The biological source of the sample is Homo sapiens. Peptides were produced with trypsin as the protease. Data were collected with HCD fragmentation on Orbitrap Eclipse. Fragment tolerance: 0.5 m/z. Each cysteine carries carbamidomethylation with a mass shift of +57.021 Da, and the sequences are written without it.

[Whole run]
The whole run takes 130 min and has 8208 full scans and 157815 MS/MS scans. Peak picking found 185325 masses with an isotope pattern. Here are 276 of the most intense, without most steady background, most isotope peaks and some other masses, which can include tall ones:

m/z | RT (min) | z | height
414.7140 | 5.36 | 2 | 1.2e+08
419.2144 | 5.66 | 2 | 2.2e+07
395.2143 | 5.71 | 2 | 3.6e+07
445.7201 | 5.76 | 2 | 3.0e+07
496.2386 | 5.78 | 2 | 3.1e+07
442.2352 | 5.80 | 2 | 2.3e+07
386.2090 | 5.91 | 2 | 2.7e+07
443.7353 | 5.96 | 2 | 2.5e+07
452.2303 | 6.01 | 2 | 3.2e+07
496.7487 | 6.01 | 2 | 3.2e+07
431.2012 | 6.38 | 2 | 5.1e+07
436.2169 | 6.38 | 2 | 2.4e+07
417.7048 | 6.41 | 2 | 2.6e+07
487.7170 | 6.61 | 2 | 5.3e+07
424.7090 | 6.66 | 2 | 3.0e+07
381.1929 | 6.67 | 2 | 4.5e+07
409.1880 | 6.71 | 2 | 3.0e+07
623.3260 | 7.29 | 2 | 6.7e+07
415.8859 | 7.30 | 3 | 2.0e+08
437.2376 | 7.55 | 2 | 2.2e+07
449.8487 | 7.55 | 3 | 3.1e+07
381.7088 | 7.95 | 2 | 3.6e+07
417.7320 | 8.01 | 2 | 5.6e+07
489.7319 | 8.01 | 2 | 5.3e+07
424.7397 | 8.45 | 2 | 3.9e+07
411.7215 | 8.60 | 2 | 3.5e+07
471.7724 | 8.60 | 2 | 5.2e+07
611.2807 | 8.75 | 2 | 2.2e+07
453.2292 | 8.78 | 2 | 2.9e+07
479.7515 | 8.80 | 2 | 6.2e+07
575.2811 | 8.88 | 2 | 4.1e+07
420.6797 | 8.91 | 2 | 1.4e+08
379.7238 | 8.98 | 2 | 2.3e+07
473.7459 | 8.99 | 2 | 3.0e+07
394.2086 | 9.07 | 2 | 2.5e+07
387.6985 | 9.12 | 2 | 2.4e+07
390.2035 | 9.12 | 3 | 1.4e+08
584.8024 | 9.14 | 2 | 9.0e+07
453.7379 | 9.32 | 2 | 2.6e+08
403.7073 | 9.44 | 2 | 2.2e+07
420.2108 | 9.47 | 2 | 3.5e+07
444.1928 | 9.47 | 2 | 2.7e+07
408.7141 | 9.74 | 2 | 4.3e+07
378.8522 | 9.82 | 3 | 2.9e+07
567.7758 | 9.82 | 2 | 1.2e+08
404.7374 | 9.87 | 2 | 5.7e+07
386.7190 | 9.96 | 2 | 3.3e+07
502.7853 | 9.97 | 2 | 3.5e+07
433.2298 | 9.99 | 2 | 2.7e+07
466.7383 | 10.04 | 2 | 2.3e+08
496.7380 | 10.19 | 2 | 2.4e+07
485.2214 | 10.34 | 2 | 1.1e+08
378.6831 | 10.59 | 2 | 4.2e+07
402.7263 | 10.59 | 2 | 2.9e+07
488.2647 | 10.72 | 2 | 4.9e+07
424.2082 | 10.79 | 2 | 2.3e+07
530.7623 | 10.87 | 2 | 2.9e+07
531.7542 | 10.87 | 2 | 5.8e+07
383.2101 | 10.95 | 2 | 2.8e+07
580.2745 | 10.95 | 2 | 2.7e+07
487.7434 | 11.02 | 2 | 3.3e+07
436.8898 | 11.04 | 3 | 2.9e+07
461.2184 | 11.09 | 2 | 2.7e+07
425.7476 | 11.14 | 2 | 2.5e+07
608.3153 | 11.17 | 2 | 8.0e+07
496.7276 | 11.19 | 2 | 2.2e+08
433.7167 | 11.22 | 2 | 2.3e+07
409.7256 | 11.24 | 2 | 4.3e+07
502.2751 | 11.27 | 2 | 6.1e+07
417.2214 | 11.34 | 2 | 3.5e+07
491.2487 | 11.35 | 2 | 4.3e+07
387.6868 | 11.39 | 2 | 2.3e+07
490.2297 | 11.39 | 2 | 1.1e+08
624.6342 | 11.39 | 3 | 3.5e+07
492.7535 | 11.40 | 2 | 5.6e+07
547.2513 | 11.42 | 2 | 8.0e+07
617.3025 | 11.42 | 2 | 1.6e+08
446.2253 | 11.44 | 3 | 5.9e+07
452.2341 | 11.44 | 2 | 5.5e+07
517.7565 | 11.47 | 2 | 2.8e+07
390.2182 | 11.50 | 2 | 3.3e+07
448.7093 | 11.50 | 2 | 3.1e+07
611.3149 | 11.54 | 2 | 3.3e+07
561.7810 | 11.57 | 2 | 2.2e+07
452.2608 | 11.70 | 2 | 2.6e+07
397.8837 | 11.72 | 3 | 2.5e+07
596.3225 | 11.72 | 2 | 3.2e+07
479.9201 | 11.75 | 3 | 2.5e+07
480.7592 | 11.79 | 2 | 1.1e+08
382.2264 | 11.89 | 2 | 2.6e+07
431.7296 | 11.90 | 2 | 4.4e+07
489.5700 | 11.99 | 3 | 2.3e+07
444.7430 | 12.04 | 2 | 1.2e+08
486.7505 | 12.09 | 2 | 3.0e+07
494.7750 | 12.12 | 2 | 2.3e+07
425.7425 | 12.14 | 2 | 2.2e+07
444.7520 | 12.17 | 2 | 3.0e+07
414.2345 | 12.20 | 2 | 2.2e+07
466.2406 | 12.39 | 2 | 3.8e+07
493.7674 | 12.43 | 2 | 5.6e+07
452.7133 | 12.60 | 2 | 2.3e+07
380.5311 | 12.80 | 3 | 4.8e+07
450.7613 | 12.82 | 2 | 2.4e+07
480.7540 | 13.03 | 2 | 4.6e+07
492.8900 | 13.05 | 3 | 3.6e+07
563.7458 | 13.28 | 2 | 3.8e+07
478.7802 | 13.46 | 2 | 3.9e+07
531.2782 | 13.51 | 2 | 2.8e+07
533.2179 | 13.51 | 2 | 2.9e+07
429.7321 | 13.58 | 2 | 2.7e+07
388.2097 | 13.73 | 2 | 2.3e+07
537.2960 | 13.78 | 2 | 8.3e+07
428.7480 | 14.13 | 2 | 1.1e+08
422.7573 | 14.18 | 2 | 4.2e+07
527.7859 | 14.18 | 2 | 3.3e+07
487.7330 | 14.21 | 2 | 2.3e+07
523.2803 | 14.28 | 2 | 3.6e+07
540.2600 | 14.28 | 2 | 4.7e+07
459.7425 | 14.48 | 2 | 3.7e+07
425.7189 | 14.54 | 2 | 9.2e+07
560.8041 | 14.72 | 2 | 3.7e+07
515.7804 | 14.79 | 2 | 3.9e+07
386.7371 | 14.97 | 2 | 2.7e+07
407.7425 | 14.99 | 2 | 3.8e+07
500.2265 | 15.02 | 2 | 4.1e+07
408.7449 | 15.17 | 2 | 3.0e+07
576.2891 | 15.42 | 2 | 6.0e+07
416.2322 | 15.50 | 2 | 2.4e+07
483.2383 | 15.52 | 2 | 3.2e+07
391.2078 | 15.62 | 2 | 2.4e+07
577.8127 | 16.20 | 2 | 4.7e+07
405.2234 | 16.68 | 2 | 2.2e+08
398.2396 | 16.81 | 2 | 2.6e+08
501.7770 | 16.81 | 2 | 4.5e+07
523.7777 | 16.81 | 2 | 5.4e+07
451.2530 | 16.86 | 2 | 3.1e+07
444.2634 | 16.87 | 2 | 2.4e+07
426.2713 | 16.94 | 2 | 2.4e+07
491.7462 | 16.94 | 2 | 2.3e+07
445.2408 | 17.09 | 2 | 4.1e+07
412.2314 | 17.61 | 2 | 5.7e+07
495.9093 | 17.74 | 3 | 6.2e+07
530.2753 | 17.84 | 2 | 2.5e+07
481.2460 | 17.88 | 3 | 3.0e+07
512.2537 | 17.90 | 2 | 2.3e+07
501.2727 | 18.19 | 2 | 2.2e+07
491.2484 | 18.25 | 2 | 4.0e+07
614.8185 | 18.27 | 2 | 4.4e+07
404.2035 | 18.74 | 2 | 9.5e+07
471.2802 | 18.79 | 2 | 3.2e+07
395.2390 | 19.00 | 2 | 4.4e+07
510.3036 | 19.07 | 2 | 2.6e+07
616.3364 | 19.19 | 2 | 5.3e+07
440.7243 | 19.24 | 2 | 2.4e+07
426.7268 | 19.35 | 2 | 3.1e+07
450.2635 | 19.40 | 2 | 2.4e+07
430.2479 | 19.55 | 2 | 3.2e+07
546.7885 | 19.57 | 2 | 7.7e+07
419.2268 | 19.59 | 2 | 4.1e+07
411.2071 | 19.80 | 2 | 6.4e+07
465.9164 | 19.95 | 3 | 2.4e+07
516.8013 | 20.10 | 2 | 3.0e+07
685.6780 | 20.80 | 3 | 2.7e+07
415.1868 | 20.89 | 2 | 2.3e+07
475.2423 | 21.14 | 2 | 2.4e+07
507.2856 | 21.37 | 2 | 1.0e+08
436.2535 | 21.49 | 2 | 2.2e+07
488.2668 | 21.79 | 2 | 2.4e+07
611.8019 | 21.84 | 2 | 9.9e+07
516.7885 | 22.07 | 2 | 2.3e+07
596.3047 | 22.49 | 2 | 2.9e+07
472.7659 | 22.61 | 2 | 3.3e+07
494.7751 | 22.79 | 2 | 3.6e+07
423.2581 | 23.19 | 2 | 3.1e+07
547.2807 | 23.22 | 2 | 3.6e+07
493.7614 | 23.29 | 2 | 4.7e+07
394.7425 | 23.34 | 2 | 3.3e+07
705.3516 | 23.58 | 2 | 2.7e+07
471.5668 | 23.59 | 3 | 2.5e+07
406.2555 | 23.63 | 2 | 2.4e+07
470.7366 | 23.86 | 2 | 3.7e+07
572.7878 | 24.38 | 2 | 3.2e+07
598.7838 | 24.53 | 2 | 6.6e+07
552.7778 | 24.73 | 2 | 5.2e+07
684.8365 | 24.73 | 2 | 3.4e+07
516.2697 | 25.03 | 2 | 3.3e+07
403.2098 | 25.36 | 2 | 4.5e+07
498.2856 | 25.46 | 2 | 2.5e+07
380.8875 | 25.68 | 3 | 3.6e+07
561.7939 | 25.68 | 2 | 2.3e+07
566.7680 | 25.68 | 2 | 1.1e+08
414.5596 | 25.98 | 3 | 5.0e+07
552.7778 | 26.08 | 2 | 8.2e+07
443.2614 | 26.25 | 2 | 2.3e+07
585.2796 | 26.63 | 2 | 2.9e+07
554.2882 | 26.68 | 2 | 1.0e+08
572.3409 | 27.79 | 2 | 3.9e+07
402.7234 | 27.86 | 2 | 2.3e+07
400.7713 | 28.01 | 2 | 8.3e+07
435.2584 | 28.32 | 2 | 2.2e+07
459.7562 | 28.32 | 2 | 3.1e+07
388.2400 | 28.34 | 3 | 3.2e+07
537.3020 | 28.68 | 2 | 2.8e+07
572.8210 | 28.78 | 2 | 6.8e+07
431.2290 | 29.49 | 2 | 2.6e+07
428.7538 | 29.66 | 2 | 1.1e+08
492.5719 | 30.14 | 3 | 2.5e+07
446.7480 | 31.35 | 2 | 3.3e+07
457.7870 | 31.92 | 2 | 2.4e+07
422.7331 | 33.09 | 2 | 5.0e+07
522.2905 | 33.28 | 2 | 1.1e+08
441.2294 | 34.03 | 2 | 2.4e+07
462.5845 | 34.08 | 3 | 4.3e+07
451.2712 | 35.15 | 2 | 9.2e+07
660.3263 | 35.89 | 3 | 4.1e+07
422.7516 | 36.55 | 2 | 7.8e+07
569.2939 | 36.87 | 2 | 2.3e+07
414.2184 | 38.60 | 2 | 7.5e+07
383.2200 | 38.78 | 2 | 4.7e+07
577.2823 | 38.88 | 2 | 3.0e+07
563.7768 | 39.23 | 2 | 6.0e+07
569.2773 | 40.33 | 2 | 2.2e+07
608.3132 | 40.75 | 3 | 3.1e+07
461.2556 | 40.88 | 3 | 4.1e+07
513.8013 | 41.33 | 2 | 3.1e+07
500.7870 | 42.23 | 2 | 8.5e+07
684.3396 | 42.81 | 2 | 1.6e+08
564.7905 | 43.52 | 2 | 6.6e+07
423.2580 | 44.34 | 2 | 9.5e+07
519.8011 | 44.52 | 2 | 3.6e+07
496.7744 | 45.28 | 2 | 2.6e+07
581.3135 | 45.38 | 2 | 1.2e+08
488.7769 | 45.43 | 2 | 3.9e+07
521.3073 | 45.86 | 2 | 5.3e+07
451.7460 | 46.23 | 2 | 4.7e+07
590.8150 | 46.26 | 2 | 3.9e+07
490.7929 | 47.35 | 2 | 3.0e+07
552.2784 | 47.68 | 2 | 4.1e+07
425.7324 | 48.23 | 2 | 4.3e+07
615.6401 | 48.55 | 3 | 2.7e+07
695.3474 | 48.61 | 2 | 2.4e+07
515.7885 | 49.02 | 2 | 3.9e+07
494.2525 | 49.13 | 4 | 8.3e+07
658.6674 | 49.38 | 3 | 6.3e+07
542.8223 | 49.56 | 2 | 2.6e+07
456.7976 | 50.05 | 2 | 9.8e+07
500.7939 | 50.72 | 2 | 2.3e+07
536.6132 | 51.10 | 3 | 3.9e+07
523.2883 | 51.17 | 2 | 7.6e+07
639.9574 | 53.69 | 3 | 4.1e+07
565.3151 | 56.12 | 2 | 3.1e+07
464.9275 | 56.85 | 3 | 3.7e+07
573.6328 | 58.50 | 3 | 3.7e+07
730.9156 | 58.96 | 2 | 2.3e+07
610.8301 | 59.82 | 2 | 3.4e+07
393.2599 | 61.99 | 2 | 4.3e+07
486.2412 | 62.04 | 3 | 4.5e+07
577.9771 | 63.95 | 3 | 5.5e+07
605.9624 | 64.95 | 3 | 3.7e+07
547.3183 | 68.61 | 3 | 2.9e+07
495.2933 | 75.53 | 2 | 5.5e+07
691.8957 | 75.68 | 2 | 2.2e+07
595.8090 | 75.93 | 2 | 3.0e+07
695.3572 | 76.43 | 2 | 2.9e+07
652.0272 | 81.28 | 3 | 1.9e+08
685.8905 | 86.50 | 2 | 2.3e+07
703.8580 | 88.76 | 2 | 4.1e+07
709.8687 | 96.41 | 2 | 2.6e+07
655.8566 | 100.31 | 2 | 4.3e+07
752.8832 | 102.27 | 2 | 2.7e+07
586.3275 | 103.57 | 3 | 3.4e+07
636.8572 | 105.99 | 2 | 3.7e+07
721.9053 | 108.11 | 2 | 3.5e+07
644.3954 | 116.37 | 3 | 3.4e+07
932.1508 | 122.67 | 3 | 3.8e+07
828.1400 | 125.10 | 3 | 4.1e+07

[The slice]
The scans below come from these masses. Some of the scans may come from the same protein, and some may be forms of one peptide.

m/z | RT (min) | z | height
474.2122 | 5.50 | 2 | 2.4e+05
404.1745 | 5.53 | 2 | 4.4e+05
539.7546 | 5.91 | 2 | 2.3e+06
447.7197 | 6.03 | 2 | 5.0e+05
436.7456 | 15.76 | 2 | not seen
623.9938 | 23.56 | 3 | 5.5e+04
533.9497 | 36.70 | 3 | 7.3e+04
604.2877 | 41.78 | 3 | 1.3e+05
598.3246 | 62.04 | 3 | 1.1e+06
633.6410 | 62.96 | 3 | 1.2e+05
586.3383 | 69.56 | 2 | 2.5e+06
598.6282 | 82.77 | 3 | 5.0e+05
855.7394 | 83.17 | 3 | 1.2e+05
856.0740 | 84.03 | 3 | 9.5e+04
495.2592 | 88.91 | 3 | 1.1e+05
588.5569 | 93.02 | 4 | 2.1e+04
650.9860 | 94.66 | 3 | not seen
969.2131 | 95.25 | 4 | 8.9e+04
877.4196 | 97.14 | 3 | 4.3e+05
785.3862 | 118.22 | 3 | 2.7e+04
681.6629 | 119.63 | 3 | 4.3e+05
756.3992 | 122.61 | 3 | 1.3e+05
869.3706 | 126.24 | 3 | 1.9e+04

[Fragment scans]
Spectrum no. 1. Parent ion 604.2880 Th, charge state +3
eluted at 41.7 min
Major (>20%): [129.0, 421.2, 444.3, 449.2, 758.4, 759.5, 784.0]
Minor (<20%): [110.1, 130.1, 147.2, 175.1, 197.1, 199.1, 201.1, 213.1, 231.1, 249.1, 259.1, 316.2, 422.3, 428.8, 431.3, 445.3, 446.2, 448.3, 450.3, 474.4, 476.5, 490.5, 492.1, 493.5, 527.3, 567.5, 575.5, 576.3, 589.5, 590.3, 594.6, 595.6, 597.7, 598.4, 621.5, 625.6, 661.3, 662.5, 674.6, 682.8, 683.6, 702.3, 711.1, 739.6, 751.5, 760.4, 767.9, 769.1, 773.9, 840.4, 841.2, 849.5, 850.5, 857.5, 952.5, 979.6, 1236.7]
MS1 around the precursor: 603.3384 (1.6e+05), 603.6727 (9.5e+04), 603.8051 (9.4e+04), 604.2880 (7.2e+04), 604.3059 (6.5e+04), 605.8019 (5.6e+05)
Assignment: EFGGPDGGDGGNGGHVILR
Posterior probability: 0.99
Fragment matches:
mz,ion
175.1,y1
201.1,y3++
751.5,y7
979.6,y10
490.5,y10++
576.3,y12++
662.5,y14++
711.1,y15++
739.6,y16++
493.5,y16+++
767.9,y17++
567.5,y12-H2O++
259.1,b2-H2O
316.2,b3-H2O
249.1,a2
598.4,prec-H2O+++
110.1,imm(H)

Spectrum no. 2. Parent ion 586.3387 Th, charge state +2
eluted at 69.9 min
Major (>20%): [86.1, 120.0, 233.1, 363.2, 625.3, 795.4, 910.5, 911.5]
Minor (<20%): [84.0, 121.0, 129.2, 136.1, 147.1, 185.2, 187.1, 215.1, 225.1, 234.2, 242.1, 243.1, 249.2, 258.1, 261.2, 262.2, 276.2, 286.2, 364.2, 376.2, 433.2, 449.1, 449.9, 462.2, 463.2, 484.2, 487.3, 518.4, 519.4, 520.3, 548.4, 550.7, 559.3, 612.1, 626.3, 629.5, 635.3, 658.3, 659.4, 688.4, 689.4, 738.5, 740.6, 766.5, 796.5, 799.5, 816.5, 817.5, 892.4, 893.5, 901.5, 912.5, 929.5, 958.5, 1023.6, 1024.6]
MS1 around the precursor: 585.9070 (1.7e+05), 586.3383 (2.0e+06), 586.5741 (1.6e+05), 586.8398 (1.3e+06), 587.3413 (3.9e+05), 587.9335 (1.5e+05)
Assignment: IKELQLADNK
Posterior probability: 0.95
Fragment matches:
mz,ion
147.1,y1
261.2,y2
376.2,y3
688.4,y6
242.1,b2
484.2,b4
129.2,y1-H2O
243.1,y2-H2O
893.5,b8-H2O
689.4,y6 iso1

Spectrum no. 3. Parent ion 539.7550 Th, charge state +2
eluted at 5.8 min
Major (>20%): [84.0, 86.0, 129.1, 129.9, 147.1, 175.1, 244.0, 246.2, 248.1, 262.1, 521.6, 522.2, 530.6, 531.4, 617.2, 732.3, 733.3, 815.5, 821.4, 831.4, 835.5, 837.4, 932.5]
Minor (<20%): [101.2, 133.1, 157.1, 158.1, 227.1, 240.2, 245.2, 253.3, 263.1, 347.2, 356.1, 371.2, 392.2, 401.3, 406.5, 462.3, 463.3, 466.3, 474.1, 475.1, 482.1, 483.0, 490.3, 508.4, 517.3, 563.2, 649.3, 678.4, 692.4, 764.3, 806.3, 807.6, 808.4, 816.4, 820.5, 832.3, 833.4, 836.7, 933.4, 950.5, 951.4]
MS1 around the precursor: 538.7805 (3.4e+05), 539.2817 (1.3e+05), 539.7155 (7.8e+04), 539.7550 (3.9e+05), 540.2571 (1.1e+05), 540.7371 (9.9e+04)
Assignment: SREEDDVTK
Posterior probability: 0.99
Fragment matches:
mz,ion
147.1,y1
248.1,y2
347.2,y3
462.3,y4
835.5,y7
244.0,b2
617.2,b5
732.3,b6
831.4,b7
932.5,b8
129.1,y1-H2O
227.1,b2-NH3
356.1,b3-NH3
530.6,prec-H2O++
733.3,b6 iso1
832.3,b7 iso1
933.4,b8 iso1

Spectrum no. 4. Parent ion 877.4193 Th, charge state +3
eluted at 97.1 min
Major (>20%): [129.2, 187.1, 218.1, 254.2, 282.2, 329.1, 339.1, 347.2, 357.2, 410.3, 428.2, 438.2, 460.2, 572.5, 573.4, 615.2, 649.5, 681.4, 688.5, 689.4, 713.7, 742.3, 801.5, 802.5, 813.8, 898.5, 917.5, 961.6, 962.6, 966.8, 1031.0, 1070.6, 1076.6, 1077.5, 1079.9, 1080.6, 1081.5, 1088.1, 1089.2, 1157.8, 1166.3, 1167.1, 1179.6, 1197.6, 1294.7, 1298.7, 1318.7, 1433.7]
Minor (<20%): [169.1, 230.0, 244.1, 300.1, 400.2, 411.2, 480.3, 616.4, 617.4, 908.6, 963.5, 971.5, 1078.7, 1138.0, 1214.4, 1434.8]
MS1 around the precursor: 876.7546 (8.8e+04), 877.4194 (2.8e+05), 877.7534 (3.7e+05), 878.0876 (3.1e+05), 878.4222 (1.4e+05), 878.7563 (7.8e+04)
Assignment: EGLGVNEVHYVDNQDCIDLIEAK
Posterior probability: 0.99
Fragment matches:
mz,ion
218.1,y2
347.2,y3
460.2,y4
573.4,y5
688.5,y6
801.5,y7
961.6,y8
1076.6,y9
1318.7,y11
1433.7,y12
966.8,y16++
1031.0,y17++
1088.1,y18++
1138.0,y19++
1166.3,y20++
187.1,b2
300.1,b3
357.2,b4
1197.6,b11
713.7,b13++
129.2,y1-H2O
169.1,b2-H2O
282.2,b3-H2O
438.2,b5-H2O
681.4,b7-H2O
1179.6,b11-H2O
1294.7,b12-H2O
428.2,a5
689.4,y6 iso1
802.5,y7 iso1
962.6,y8 iso1
1077.5,y9 iso1
1434.8,y12 iso1

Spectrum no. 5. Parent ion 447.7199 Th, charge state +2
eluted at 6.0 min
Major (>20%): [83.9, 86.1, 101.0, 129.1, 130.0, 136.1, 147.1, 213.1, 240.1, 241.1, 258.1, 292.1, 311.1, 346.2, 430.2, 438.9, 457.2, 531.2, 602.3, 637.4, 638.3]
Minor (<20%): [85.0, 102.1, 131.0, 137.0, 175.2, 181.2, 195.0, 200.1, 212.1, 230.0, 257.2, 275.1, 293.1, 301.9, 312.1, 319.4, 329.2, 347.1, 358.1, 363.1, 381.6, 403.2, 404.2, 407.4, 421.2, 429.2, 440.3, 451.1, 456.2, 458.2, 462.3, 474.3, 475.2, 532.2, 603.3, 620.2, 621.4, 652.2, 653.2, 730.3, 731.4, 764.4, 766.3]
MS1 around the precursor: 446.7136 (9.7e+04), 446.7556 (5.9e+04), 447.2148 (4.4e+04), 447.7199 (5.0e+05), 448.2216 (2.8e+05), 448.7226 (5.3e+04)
Assignment: QEYQAQK
Posterior probability: 0.99
Fragment matches:
mz,ion
147.1,y1
275.1,y2
346.2,y3
474.3,y4
637.4,y5
766.3,y6
258.1,b2
421.2,b3
620.2,b5
129.1,y1-H2O
257.2,y2-H2O
329.2,y3-NH3
457.2,y4-NH3
240.1,b2-H2O
241.1,b2-NH3
403.2,b3-H2O
531.2,b4-H2O
602.3,b5-H2O
730.3,b6-H2O
731.4,b6-NH3
101.0,a1
230.0,a2
438.9,prec-H2O++
136.1,imm(Y)
458.2,y4-NH3 iso1
475.2,y4 iso1

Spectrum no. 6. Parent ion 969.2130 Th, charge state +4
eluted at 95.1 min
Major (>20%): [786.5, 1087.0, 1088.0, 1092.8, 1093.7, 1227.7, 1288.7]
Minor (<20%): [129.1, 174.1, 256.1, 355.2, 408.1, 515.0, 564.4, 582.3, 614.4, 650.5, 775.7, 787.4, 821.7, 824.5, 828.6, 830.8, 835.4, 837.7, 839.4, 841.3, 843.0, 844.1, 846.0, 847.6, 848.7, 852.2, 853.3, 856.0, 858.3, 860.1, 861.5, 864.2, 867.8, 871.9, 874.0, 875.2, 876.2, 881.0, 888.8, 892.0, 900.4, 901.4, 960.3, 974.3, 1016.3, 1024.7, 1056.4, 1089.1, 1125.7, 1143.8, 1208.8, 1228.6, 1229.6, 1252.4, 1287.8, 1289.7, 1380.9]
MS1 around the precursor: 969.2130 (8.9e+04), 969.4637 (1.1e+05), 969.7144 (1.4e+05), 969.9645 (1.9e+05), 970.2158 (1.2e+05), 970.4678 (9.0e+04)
Assignment: no reliable match

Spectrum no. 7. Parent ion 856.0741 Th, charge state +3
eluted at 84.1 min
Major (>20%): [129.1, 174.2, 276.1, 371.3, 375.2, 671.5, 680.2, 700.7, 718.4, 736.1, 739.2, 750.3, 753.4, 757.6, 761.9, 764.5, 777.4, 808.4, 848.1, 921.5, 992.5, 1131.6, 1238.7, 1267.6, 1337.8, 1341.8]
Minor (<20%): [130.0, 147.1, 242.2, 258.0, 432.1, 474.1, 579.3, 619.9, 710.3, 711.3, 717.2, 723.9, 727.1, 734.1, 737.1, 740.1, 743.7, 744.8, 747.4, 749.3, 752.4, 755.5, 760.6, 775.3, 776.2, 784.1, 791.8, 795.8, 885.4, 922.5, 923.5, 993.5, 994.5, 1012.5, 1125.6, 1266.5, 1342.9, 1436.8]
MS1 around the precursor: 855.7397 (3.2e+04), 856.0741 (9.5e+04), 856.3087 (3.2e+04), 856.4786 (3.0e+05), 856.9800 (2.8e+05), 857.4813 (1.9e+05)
Assignment: IMQDQSEGNSLQNQALQTFQER picked at isotope +1
Posterior probability: 0.90
Fragment matches:
mz,ion
432.1,y3
579.3,y4
680.2,y5
808.4,y6
921.5,y7
992.5,y8
1131.6,b20++
922.5,y7 iso1

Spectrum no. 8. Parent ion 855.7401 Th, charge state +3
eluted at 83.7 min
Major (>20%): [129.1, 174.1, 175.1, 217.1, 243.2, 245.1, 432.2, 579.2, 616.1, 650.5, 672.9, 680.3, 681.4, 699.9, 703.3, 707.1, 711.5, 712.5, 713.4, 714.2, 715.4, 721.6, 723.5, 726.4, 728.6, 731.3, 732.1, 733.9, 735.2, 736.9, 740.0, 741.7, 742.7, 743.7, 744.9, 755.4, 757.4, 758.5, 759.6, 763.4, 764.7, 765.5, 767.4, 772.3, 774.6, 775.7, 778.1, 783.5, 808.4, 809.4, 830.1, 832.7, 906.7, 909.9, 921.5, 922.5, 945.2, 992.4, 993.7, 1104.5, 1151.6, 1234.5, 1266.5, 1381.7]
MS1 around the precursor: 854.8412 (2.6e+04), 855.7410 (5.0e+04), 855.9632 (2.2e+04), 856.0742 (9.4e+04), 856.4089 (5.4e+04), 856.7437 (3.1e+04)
Assignment: IMQDQSEGNSLQNQALQTFQER
Posterior probability: 0.99
Fragment matches:
mz,ion
175.1,y1
432.2,y3
579.2,y4
680.3,y5
808.4,y6
921.5,y7
992.4,y8
1234.5,y10
245.1,b2
703.3,b6
723.5,b13++
217.1,a2 or y3++
809.4,y6 iso1
922.5,y7 iso1

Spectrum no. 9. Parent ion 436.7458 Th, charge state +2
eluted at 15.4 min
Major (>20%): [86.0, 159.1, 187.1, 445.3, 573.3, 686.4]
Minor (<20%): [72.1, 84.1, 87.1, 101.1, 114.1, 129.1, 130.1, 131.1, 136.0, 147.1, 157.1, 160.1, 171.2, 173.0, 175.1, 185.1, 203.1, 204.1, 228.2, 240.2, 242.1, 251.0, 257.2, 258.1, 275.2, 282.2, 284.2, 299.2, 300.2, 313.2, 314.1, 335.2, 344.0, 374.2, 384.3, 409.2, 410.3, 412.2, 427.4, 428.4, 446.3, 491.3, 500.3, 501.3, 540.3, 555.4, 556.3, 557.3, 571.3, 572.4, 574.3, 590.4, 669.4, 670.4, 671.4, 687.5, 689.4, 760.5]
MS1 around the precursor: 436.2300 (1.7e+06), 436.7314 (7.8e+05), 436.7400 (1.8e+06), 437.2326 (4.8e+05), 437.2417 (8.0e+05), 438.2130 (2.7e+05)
Assignment: SPDKAGLGK
Posterior probability: 0.99
Fragment matches:
mz,ion
147.1,y1
374.2,y4
445.3,y5
573.3,y6
185.1,b2
669.4,b7
129.1,y1-H2O
130.1,y1-NH3
187.1,y2-NH3
299.2,y3-H2O
555.4,y6-H2O
670.4,y7-H2O
282.2,b3-H2O
410.3,b4-H2O
157.1,a2
556.3,b6 or y6-NH3
86.0,imm(L/I)
446.3,y5 iso1
574.3,y6 iso1

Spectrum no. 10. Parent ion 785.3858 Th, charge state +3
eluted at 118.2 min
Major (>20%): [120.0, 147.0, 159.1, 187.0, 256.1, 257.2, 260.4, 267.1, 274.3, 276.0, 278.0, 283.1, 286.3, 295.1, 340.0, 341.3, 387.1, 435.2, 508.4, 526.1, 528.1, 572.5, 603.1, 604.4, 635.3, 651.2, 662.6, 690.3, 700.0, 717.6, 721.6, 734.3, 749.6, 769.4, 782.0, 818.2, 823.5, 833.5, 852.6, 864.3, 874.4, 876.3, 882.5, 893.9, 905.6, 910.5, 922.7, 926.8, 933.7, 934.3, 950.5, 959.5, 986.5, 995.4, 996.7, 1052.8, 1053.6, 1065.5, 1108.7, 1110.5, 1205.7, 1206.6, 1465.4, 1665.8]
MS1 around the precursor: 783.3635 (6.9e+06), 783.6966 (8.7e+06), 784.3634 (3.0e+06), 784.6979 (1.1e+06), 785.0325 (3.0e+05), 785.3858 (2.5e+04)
Assignment: LCTGWMVTSLPLYNDDDLLK
Posterior probability: 0.90
Fragment matches:
mz,ion
147.0,y1
260.4,y2
995.4,y8
1108.7,y9
1205.7,y10
274.3,b2
749.6,b6
934.3,b16++
159.1,imm(W)
1206.6,y10 iso1

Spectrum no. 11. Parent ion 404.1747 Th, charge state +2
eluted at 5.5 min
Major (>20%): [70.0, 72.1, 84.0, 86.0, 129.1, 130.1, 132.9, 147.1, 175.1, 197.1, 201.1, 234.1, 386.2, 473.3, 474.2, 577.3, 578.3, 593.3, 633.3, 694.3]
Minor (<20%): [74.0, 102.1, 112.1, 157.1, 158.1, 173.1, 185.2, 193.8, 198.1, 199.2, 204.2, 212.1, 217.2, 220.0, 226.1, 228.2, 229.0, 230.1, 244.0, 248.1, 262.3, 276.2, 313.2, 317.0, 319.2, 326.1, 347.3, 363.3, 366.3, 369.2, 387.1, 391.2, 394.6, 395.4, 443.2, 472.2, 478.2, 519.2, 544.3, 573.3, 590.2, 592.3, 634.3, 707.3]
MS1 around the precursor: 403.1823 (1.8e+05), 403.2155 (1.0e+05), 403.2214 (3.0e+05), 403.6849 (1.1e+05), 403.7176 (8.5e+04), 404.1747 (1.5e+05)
Assignment: SSCSPGGR
Posterior probability: 0.99
Fragment matches:
mz,ion
386.2,y4
193.8,y4++
473.3,y5
633.3,y6
519.2,b5
369.2,y4-NH3
147.1,a2
157.1,b2-H2O or y1-H2O
175.1,y1 or b2
70.0,imm(P)
387.1,y4 iso1
474.2,y5 iso1
634.3,y6 iso1

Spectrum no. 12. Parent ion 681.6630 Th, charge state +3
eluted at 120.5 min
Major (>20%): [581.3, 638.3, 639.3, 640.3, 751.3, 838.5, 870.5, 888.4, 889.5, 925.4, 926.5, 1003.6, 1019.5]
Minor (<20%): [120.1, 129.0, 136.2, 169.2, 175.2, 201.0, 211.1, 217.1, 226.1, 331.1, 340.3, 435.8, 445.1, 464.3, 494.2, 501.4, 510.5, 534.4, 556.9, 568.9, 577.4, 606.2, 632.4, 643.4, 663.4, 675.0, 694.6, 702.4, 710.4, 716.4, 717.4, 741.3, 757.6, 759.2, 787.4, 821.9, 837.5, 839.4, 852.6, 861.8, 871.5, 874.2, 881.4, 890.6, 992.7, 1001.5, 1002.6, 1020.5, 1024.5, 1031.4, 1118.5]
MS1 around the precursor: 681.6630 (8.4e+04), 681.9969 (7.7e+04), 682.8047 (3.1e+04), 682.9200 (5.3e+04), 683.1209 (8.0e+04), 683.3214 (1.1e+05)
Assignment: PLEQTFATMVSSLGSGMMR
Posterior probability: 0.99
Fragment matches:
mz,ion
175.2,y1
494.2,y4
581.3,y5
638.3,y6
751.3,y7
838.5,y8
925.4,y9
1024.5,y10
852.6,y16++
340.3,b3
716.4,b6
787.4,b7
888.4,b8
1019.5,b9
510.5,b9++
870.5,b8-H2O
501.4,b9-H2O++
694.6,b13-H2O++
120.1,imm(F)
639.3,y6 iso1
839.4,y8 iso1
926.5,y9 iso1
1020.5,b9 iso1

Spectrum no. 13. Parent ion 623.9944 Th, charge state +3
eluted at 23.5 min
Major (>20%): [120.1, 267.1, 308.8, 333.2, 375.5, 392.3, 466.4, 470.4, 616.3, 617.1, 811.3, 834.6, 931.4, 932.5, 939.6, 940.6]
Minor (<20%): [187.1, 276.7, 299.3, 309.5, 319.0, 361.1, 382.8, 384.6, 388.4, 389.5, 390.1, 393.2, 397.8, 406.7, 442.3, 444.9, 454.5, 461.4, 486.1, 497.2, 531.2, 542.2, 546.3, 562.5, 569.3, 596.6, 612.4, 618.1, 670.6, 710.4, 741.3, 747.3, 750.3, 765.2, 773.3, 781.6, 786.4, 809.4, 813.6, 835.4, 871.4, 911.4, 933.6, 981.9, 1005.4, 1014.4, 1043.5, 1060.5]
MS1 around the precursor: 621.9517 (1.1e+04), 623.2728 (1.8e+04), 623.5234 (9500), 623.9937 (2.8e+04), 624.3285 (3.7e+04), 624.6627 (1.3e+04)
Assignment: RKPSQTLQPSEDLADGK
Posterior probability: 0.98
Fragment matches:
mz,ion
390.1,y4
747.3,y7
931.4,y9
466.4,y9++
299.3,b5++
939.6,b8
470.4,b8++
562.5,b10++
187.1,y2-NH3
267.1,b2-H2O
461.4,b8-H2O++
932.5,y9 iso1

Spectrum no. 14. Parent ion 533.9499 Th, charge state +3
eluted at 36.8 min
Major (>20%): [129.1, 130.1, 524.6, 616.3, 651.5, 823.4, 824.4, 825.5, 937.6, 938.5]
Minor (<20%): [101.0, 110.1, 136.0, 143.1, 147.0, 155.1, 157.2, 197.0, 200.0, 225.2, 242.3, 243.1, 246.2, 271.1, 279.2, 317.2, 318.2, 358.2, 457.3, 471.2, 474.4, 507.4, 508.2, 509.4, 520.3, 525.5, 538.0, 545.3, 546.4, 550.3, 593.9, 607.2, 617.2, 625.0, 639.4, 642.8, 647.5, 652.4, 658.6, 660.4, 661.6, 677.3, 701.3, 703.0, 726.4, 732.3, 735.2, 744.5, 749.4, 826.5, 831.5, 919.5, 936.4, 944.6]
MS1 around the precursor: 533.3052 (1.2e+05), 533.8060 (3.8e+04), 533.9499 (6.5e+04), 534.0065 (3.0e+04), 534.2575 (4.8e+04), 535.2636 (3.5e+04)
Assignment: GAAVDGGKLDVGNAEVK
Posterior probability: 0.98
Fragment matches:
mz,ion
147.0,y1
246.2,y2
831.5,y8
944.6,y9
593.9,y12++
651.5,y13++
701.3,y14++
129.1,b2
200.0,b3
471.2,b6
101.0,a2
271.1,a4

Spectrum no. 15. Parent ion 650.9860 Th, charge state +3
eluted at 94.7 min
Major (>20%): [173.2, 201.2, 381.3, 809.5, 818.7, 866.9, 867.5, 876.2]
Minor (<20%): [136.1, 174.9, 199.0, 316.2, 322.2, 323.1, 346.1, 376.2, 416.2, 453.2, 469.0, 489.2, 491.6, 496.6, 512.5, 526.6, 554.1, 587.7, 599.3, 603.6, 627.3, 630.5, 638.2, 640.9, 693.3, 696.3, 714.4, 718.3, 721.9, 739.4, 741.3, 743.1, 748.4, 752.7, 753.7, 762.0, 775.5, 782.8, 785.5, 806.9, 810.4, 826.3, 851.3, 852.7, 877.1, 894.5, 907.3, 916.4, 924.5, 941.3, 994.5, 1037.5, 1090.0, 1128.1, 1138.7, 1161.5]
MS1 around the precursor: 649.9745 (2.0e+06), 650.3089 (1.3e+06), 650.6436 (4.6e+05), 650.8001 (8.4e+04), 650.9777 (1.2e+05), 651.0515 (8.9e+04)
Assignment: SLDLSCHTLNAINMAYK
Posterior probability: 0.99
Fragment matches:
mz,ion
381.3,y3
739.4,y6
924.5,y8
1037.5,y9
1138.7,y10
638.2,y11++
718.3,y12++
762.0,y13++
818.7,y14++
876.2,y15++
201.2,b2
316.2,b3
173.2,a2
785.5,a7
136.1,imm(Y)

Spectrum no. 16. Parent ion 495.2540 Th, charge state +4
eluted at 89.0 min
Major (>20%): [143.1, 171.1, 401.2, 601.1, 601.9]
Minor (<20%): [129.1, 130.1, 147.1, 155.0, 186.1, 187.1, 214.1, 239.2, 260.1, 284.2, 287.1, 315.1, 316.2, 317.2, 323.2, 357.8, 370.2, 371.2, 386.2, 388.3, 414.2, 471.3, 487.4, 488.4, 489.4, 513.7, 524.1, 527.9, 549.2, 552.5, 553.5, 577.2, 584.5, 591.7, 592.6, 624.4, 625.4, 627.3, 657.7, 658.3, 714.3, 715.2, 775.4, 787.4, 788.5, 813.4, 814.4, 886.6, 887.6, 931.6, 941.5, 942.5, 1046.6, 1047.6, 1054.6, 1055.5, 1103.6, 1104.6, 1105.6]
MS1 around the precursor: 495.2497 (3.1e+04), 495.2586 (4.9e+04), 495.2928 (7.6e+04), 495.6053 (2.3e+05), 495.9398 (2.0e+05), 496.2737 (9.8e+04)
Assignment: GRTLQRTSTSNESGDQLK
Posterior probability: 0.85
Fragment matches:
mz,ion
147.1,y1
260.1,y2
388.3,y3
489.4,y9++
214.1,b2
315.1,b3
813.4,b7
129.1,y1-H2O
370.2,y3-H2O
186.1,a2
287.1,a3
657.7,b12-H2O++ or b12-NH3++
814.4,b7 iso1

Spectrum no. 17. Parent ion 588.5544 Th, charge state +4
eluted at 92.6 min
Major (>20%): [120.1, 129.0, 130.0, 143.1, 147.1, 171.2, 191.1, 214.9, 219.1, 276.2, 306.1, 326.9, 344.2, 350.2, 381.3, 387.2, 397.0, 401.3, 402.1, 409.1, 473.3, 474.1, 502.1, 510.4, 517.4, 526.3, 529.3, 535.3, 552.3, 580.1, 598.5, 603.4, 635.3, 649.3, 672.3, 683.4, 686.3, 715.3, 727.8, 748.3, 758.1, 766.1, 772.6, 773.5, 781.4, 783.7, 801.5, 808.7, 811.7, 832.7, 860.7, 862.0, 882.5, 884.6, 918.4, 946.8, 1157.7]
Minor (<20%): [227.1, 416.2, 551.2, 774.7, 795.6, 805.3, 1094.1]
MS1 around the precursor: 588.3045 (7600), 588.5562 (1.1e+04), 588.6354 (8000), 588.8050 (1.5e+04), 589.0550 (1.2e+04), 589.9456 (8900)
Assignment: AVAFQNPQTHVIEN(+0.98)LHAAAYR
Posterior probability: 0.65
Close rivals: AVAFQN(+0.98)PQTHVIENLHAAAYR - 0.20
Too few site-determining ions to place the modification firmly.
Fragment matches (best match):
mz,ion
409.1,y3
551.2,y5
276.2,y5++
801.5,y7
401.3,y7++
580.1,y10++
387.2,y10+++
748.3,y13++
860.7,y15++
918.4,y16++
727.8,y19+++
171.2,b2
517.4,b5
832.7,b15++
672.3,b19+++
143.1,a2
120.1,imm(F)

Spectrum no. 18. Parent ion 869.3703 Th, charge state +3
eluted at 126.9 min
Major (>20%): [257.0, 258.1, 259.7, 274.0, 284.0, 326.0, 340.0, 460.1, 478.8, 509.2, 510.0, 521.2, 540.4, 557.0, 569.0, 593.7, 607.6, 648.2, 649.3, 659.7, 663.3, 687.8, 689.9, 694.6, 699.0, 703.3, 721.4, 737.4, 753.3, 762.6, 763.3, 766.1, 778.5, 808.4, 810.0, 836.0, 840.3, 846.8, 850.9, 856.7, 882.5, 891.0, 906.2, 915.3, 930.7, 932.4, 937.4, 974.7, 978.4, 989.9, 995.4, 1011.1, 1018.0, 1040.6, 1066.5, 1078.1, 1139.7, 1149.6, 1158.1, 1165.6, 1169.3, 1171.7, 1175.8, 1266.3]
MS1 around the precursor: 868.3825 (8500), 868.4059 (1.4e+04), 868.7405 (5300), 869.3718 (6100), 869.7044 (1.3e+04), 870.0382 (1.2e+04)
Assignment: unassigned

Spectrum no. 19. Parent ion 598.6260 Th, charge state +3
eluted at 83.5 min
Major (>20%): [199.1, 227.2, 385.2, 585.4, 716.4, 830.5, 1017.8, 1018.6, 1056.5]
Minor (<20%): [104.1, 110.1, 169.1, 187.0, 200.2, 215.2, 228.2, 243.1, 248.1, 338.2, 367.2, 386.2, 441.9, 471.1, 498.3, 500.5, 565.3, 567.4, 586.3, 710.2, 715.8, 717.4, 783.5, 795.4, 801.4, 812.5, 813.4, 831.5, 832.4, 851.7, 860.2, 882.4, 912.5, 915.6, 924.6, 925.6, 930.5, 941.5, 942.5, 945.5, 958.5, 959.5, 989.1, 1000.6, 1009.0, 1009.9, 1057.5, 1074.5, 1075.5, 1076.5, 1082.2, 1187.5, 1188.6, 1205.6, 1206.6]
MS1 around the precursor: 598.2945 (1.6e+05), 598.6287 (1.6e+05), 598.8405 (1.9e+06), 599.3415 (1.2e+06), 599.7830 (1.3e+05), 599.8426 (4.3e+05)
Assignment: ENEVIEVKSMGESQSK
Posterior probability: 0.40
Fragment matches:
mz,ion
585.4,b5
813.4,b7
941.5,b8
471.1,b8++
227.2,b2-NH3
567.4,b5-H2O
795.4,b7-H2O
104.1,imm(M)
586.3,b5 iso1
942.5,b8 iso1

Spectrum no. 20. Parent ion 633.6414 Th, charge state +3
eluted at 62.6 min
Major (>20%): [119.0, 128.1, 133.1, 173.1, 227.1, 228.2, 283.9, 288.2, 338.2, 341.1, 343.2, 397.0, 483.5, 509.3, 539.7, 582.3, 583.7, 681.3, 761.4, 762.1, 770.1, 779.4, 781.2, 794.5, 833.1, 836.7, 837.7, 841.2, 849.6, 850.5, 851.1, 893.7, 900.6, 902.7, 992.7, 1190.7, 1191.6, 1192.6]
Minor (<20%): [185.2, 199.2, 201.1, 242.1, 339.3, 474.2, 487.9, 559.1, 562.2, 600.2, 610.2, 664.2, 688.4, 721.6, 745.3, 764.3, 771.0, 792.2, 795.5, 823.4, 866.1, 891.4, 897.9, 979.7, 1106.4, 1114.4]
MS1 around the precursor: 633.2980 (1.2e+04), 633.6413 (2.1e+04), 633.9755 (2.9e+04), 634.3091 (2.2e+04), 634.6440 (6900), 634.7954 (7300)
Assignment: VTCPNHPDAILVEDYR
Posterior probability: 0.99
Fragment matches:
mz,ion
338.2,y2
582.3,y4
681.3,y5
794.5,y6
1190.7,y10
721.6,y12++
770.1,y13++
900.6,y15++
201.1,b2
891.4,y15-H2O++
343.2,b3-H2O
487.9,b9-H2O++
173.1,a2
795.5,y6 iso1

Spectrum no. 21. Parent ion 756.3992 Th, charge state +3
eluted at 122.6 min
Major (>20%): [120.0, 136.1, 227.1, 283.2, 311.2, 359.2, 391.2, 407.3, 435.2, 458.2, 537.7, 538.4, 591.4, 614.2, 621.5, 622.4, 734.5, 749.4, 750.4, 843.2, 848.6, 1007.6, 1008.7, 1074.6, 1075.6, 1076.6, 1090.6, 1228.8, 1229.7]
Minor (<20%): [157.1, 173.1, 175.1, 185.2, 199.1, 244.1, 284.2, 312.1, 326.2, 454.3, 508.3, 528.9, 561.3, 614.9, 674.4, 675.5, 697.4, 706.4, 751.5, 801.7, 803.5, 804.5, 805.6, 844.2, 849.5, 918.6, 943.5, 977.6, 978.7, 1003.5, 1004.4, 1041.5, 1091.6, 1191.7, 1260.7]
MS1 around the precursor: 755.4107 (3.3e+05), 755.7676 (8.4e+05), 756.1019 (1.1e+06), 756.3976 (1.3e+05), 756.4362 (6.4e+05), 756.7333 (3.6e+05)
Assignment: LRGLYTTAKADAEAECNILR picked at isotope +2
Posterior probability: 0.35
Fragment matches:
mz,ion
175.1,y1
1004.4,y8
805.6,b7
538.4,b10++
157.1,y1-H2O
136.1,imm(Y)

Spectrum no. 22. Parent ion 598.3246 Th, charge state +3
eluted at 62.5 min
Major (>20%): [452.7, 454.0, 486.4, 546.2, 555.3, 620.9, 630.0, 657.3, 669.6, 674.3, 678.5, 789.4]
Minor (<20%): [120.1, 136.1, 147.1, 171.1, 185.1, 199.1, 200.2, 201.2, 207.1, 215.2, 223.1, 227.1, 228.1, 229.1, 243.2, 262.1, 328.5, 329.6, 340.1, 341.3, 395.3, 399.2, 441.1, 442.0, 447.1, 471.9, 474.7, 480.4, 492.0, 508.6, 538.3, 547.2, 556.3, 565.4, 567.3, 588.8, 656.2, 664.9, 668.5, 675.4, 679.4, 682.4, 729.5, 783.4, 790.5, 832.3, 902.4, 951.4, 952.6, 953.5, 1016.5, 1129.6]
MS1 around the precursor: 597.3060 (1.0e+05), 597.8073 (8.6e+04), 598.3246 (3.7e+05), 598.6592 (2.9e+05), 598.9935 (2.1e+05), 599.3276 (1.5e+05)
Assignment: Q(+0.98)ARPTYATAMLQSLLK
Posterior probability: 0.85
Fragment matches:
mz,ion
147.1,y1
452.7,y8++
555.3,b5
789.4,b7
395.3,b7++
243.2,y2-NH3
340.1,b3-NH3
832.3,y7 or y15++
136.1,imm(Y)
790.5,b7 iso1

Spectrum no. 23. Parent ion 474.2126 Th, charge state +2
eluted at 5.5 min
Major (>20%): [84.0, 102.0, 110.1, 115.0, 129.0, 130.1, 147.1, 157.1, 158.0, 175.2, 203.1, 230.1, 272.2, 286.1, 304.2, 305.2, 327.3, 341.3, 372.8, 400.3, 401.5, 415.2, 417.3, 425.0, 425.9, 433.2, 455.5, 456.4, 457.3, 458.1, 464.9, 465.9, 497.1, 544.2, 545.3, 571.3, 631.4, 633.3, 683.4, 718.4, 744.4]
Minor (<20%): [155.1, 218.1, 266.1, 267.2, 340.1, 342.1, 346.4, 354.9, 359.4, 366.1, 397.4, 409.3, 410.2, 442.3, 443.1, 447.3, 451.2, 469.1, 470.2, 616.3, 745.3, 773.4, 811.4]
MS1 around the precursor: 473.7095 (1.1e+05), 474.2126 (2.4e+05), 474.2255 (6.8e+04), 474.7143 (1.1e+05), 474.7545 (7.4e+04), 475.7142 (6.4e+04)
Assignment: GGDSSSGPQR
Posterior probability: 0.99
Fragment matches:
mz,ion
175.2,y1
400.3,y3
457.3,y4
544.2,y5
631.4,y6
718.4,y7
417.3,y8++
115.0,b2
230.1,b3
773.4,b9
157.1,y1-H2O
458.1,y4 iso1
545.3,y5 iso1

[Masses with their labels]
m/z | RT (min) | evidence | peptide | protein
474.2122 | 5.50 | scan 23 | GGDSSSGPQR | VMA12
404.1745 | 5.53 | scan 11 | SSCSPGGR | MTHFD1L
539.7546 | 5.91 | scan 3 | SREEDDVTK | WFS1
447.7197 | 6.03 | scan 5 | QEYQAQK | MRPS27
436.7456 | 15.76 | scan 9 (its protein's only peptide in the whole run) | SPDKAGLGK | GUCA1C (rests on one peptide)
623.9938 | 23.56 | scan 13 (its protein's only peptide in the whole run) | RKPSQTLQPSEDLADGK | PRDM2 (rests on one peptide)
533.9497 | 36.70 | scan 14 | GAAVDGGKLDVGNAEVK | BCAP31
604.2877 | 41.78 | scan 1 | EFGGPDGGDGGNGGHVILR | MTG2
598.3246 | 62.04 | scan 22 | Q(+0.98)ARPTYATAMLQSLLK | MYO6
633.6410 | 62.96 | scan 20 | VTCPNHPDAILVEDYR | GTF2B
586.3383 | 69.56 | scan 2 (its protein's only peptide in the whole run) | IKELQLADNK | LRRD1 (rests on one peptide)
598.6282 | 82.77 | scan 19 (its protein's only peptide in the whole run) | ENEVIEVKSMGESQSK (only a guess) | ZHX2, if the peptide is right (rests on one peptide)
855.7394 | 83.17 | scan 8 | IMQDQSEGNSLQNQALQTFQER | GOLGA5
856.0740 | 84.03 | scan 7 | IMQDQSEGNSLQNQALQTFQER picked at isotope +1 | GOLGA5
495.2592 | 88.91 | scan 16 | GRTLQRTSTSNESGDQLK | -
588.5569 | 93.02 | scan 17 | AVAFQNPQTHVIEN(+0.98)LHAAAYR (site uncertain) | UQCRC2
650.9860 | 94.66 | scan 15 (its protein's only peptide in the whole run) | SLDLSCHTLNAINMAYK | P2RY2 (rests on one peptide)
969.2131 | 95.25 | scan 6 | no label | -
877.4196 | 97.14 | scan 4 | EGLGVNEVHYVDNQDCIDLIEAK | MYO6
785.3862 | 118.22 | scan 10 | LCTGWMVTSLPLYNDDDLLK | DPY19L4
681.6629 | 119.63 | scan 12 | PLEQTFATMVSSLGSGMMR | SACM1L
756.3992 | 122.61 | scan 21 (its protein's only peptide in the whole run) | LRGLYTTAKADAEAECNILR picked at isotope +2 (only a guess) | SGF29, if the peptide is right (rests on one peptide)
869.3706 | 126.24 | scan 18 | no label | -

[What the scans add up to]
- Scans 4 and 22: 2 peptides of Unconventional myosin-VI (MYO6, Q9UM54). These scans cover residues 499-521 and 1279-1294 of its 1294 residues.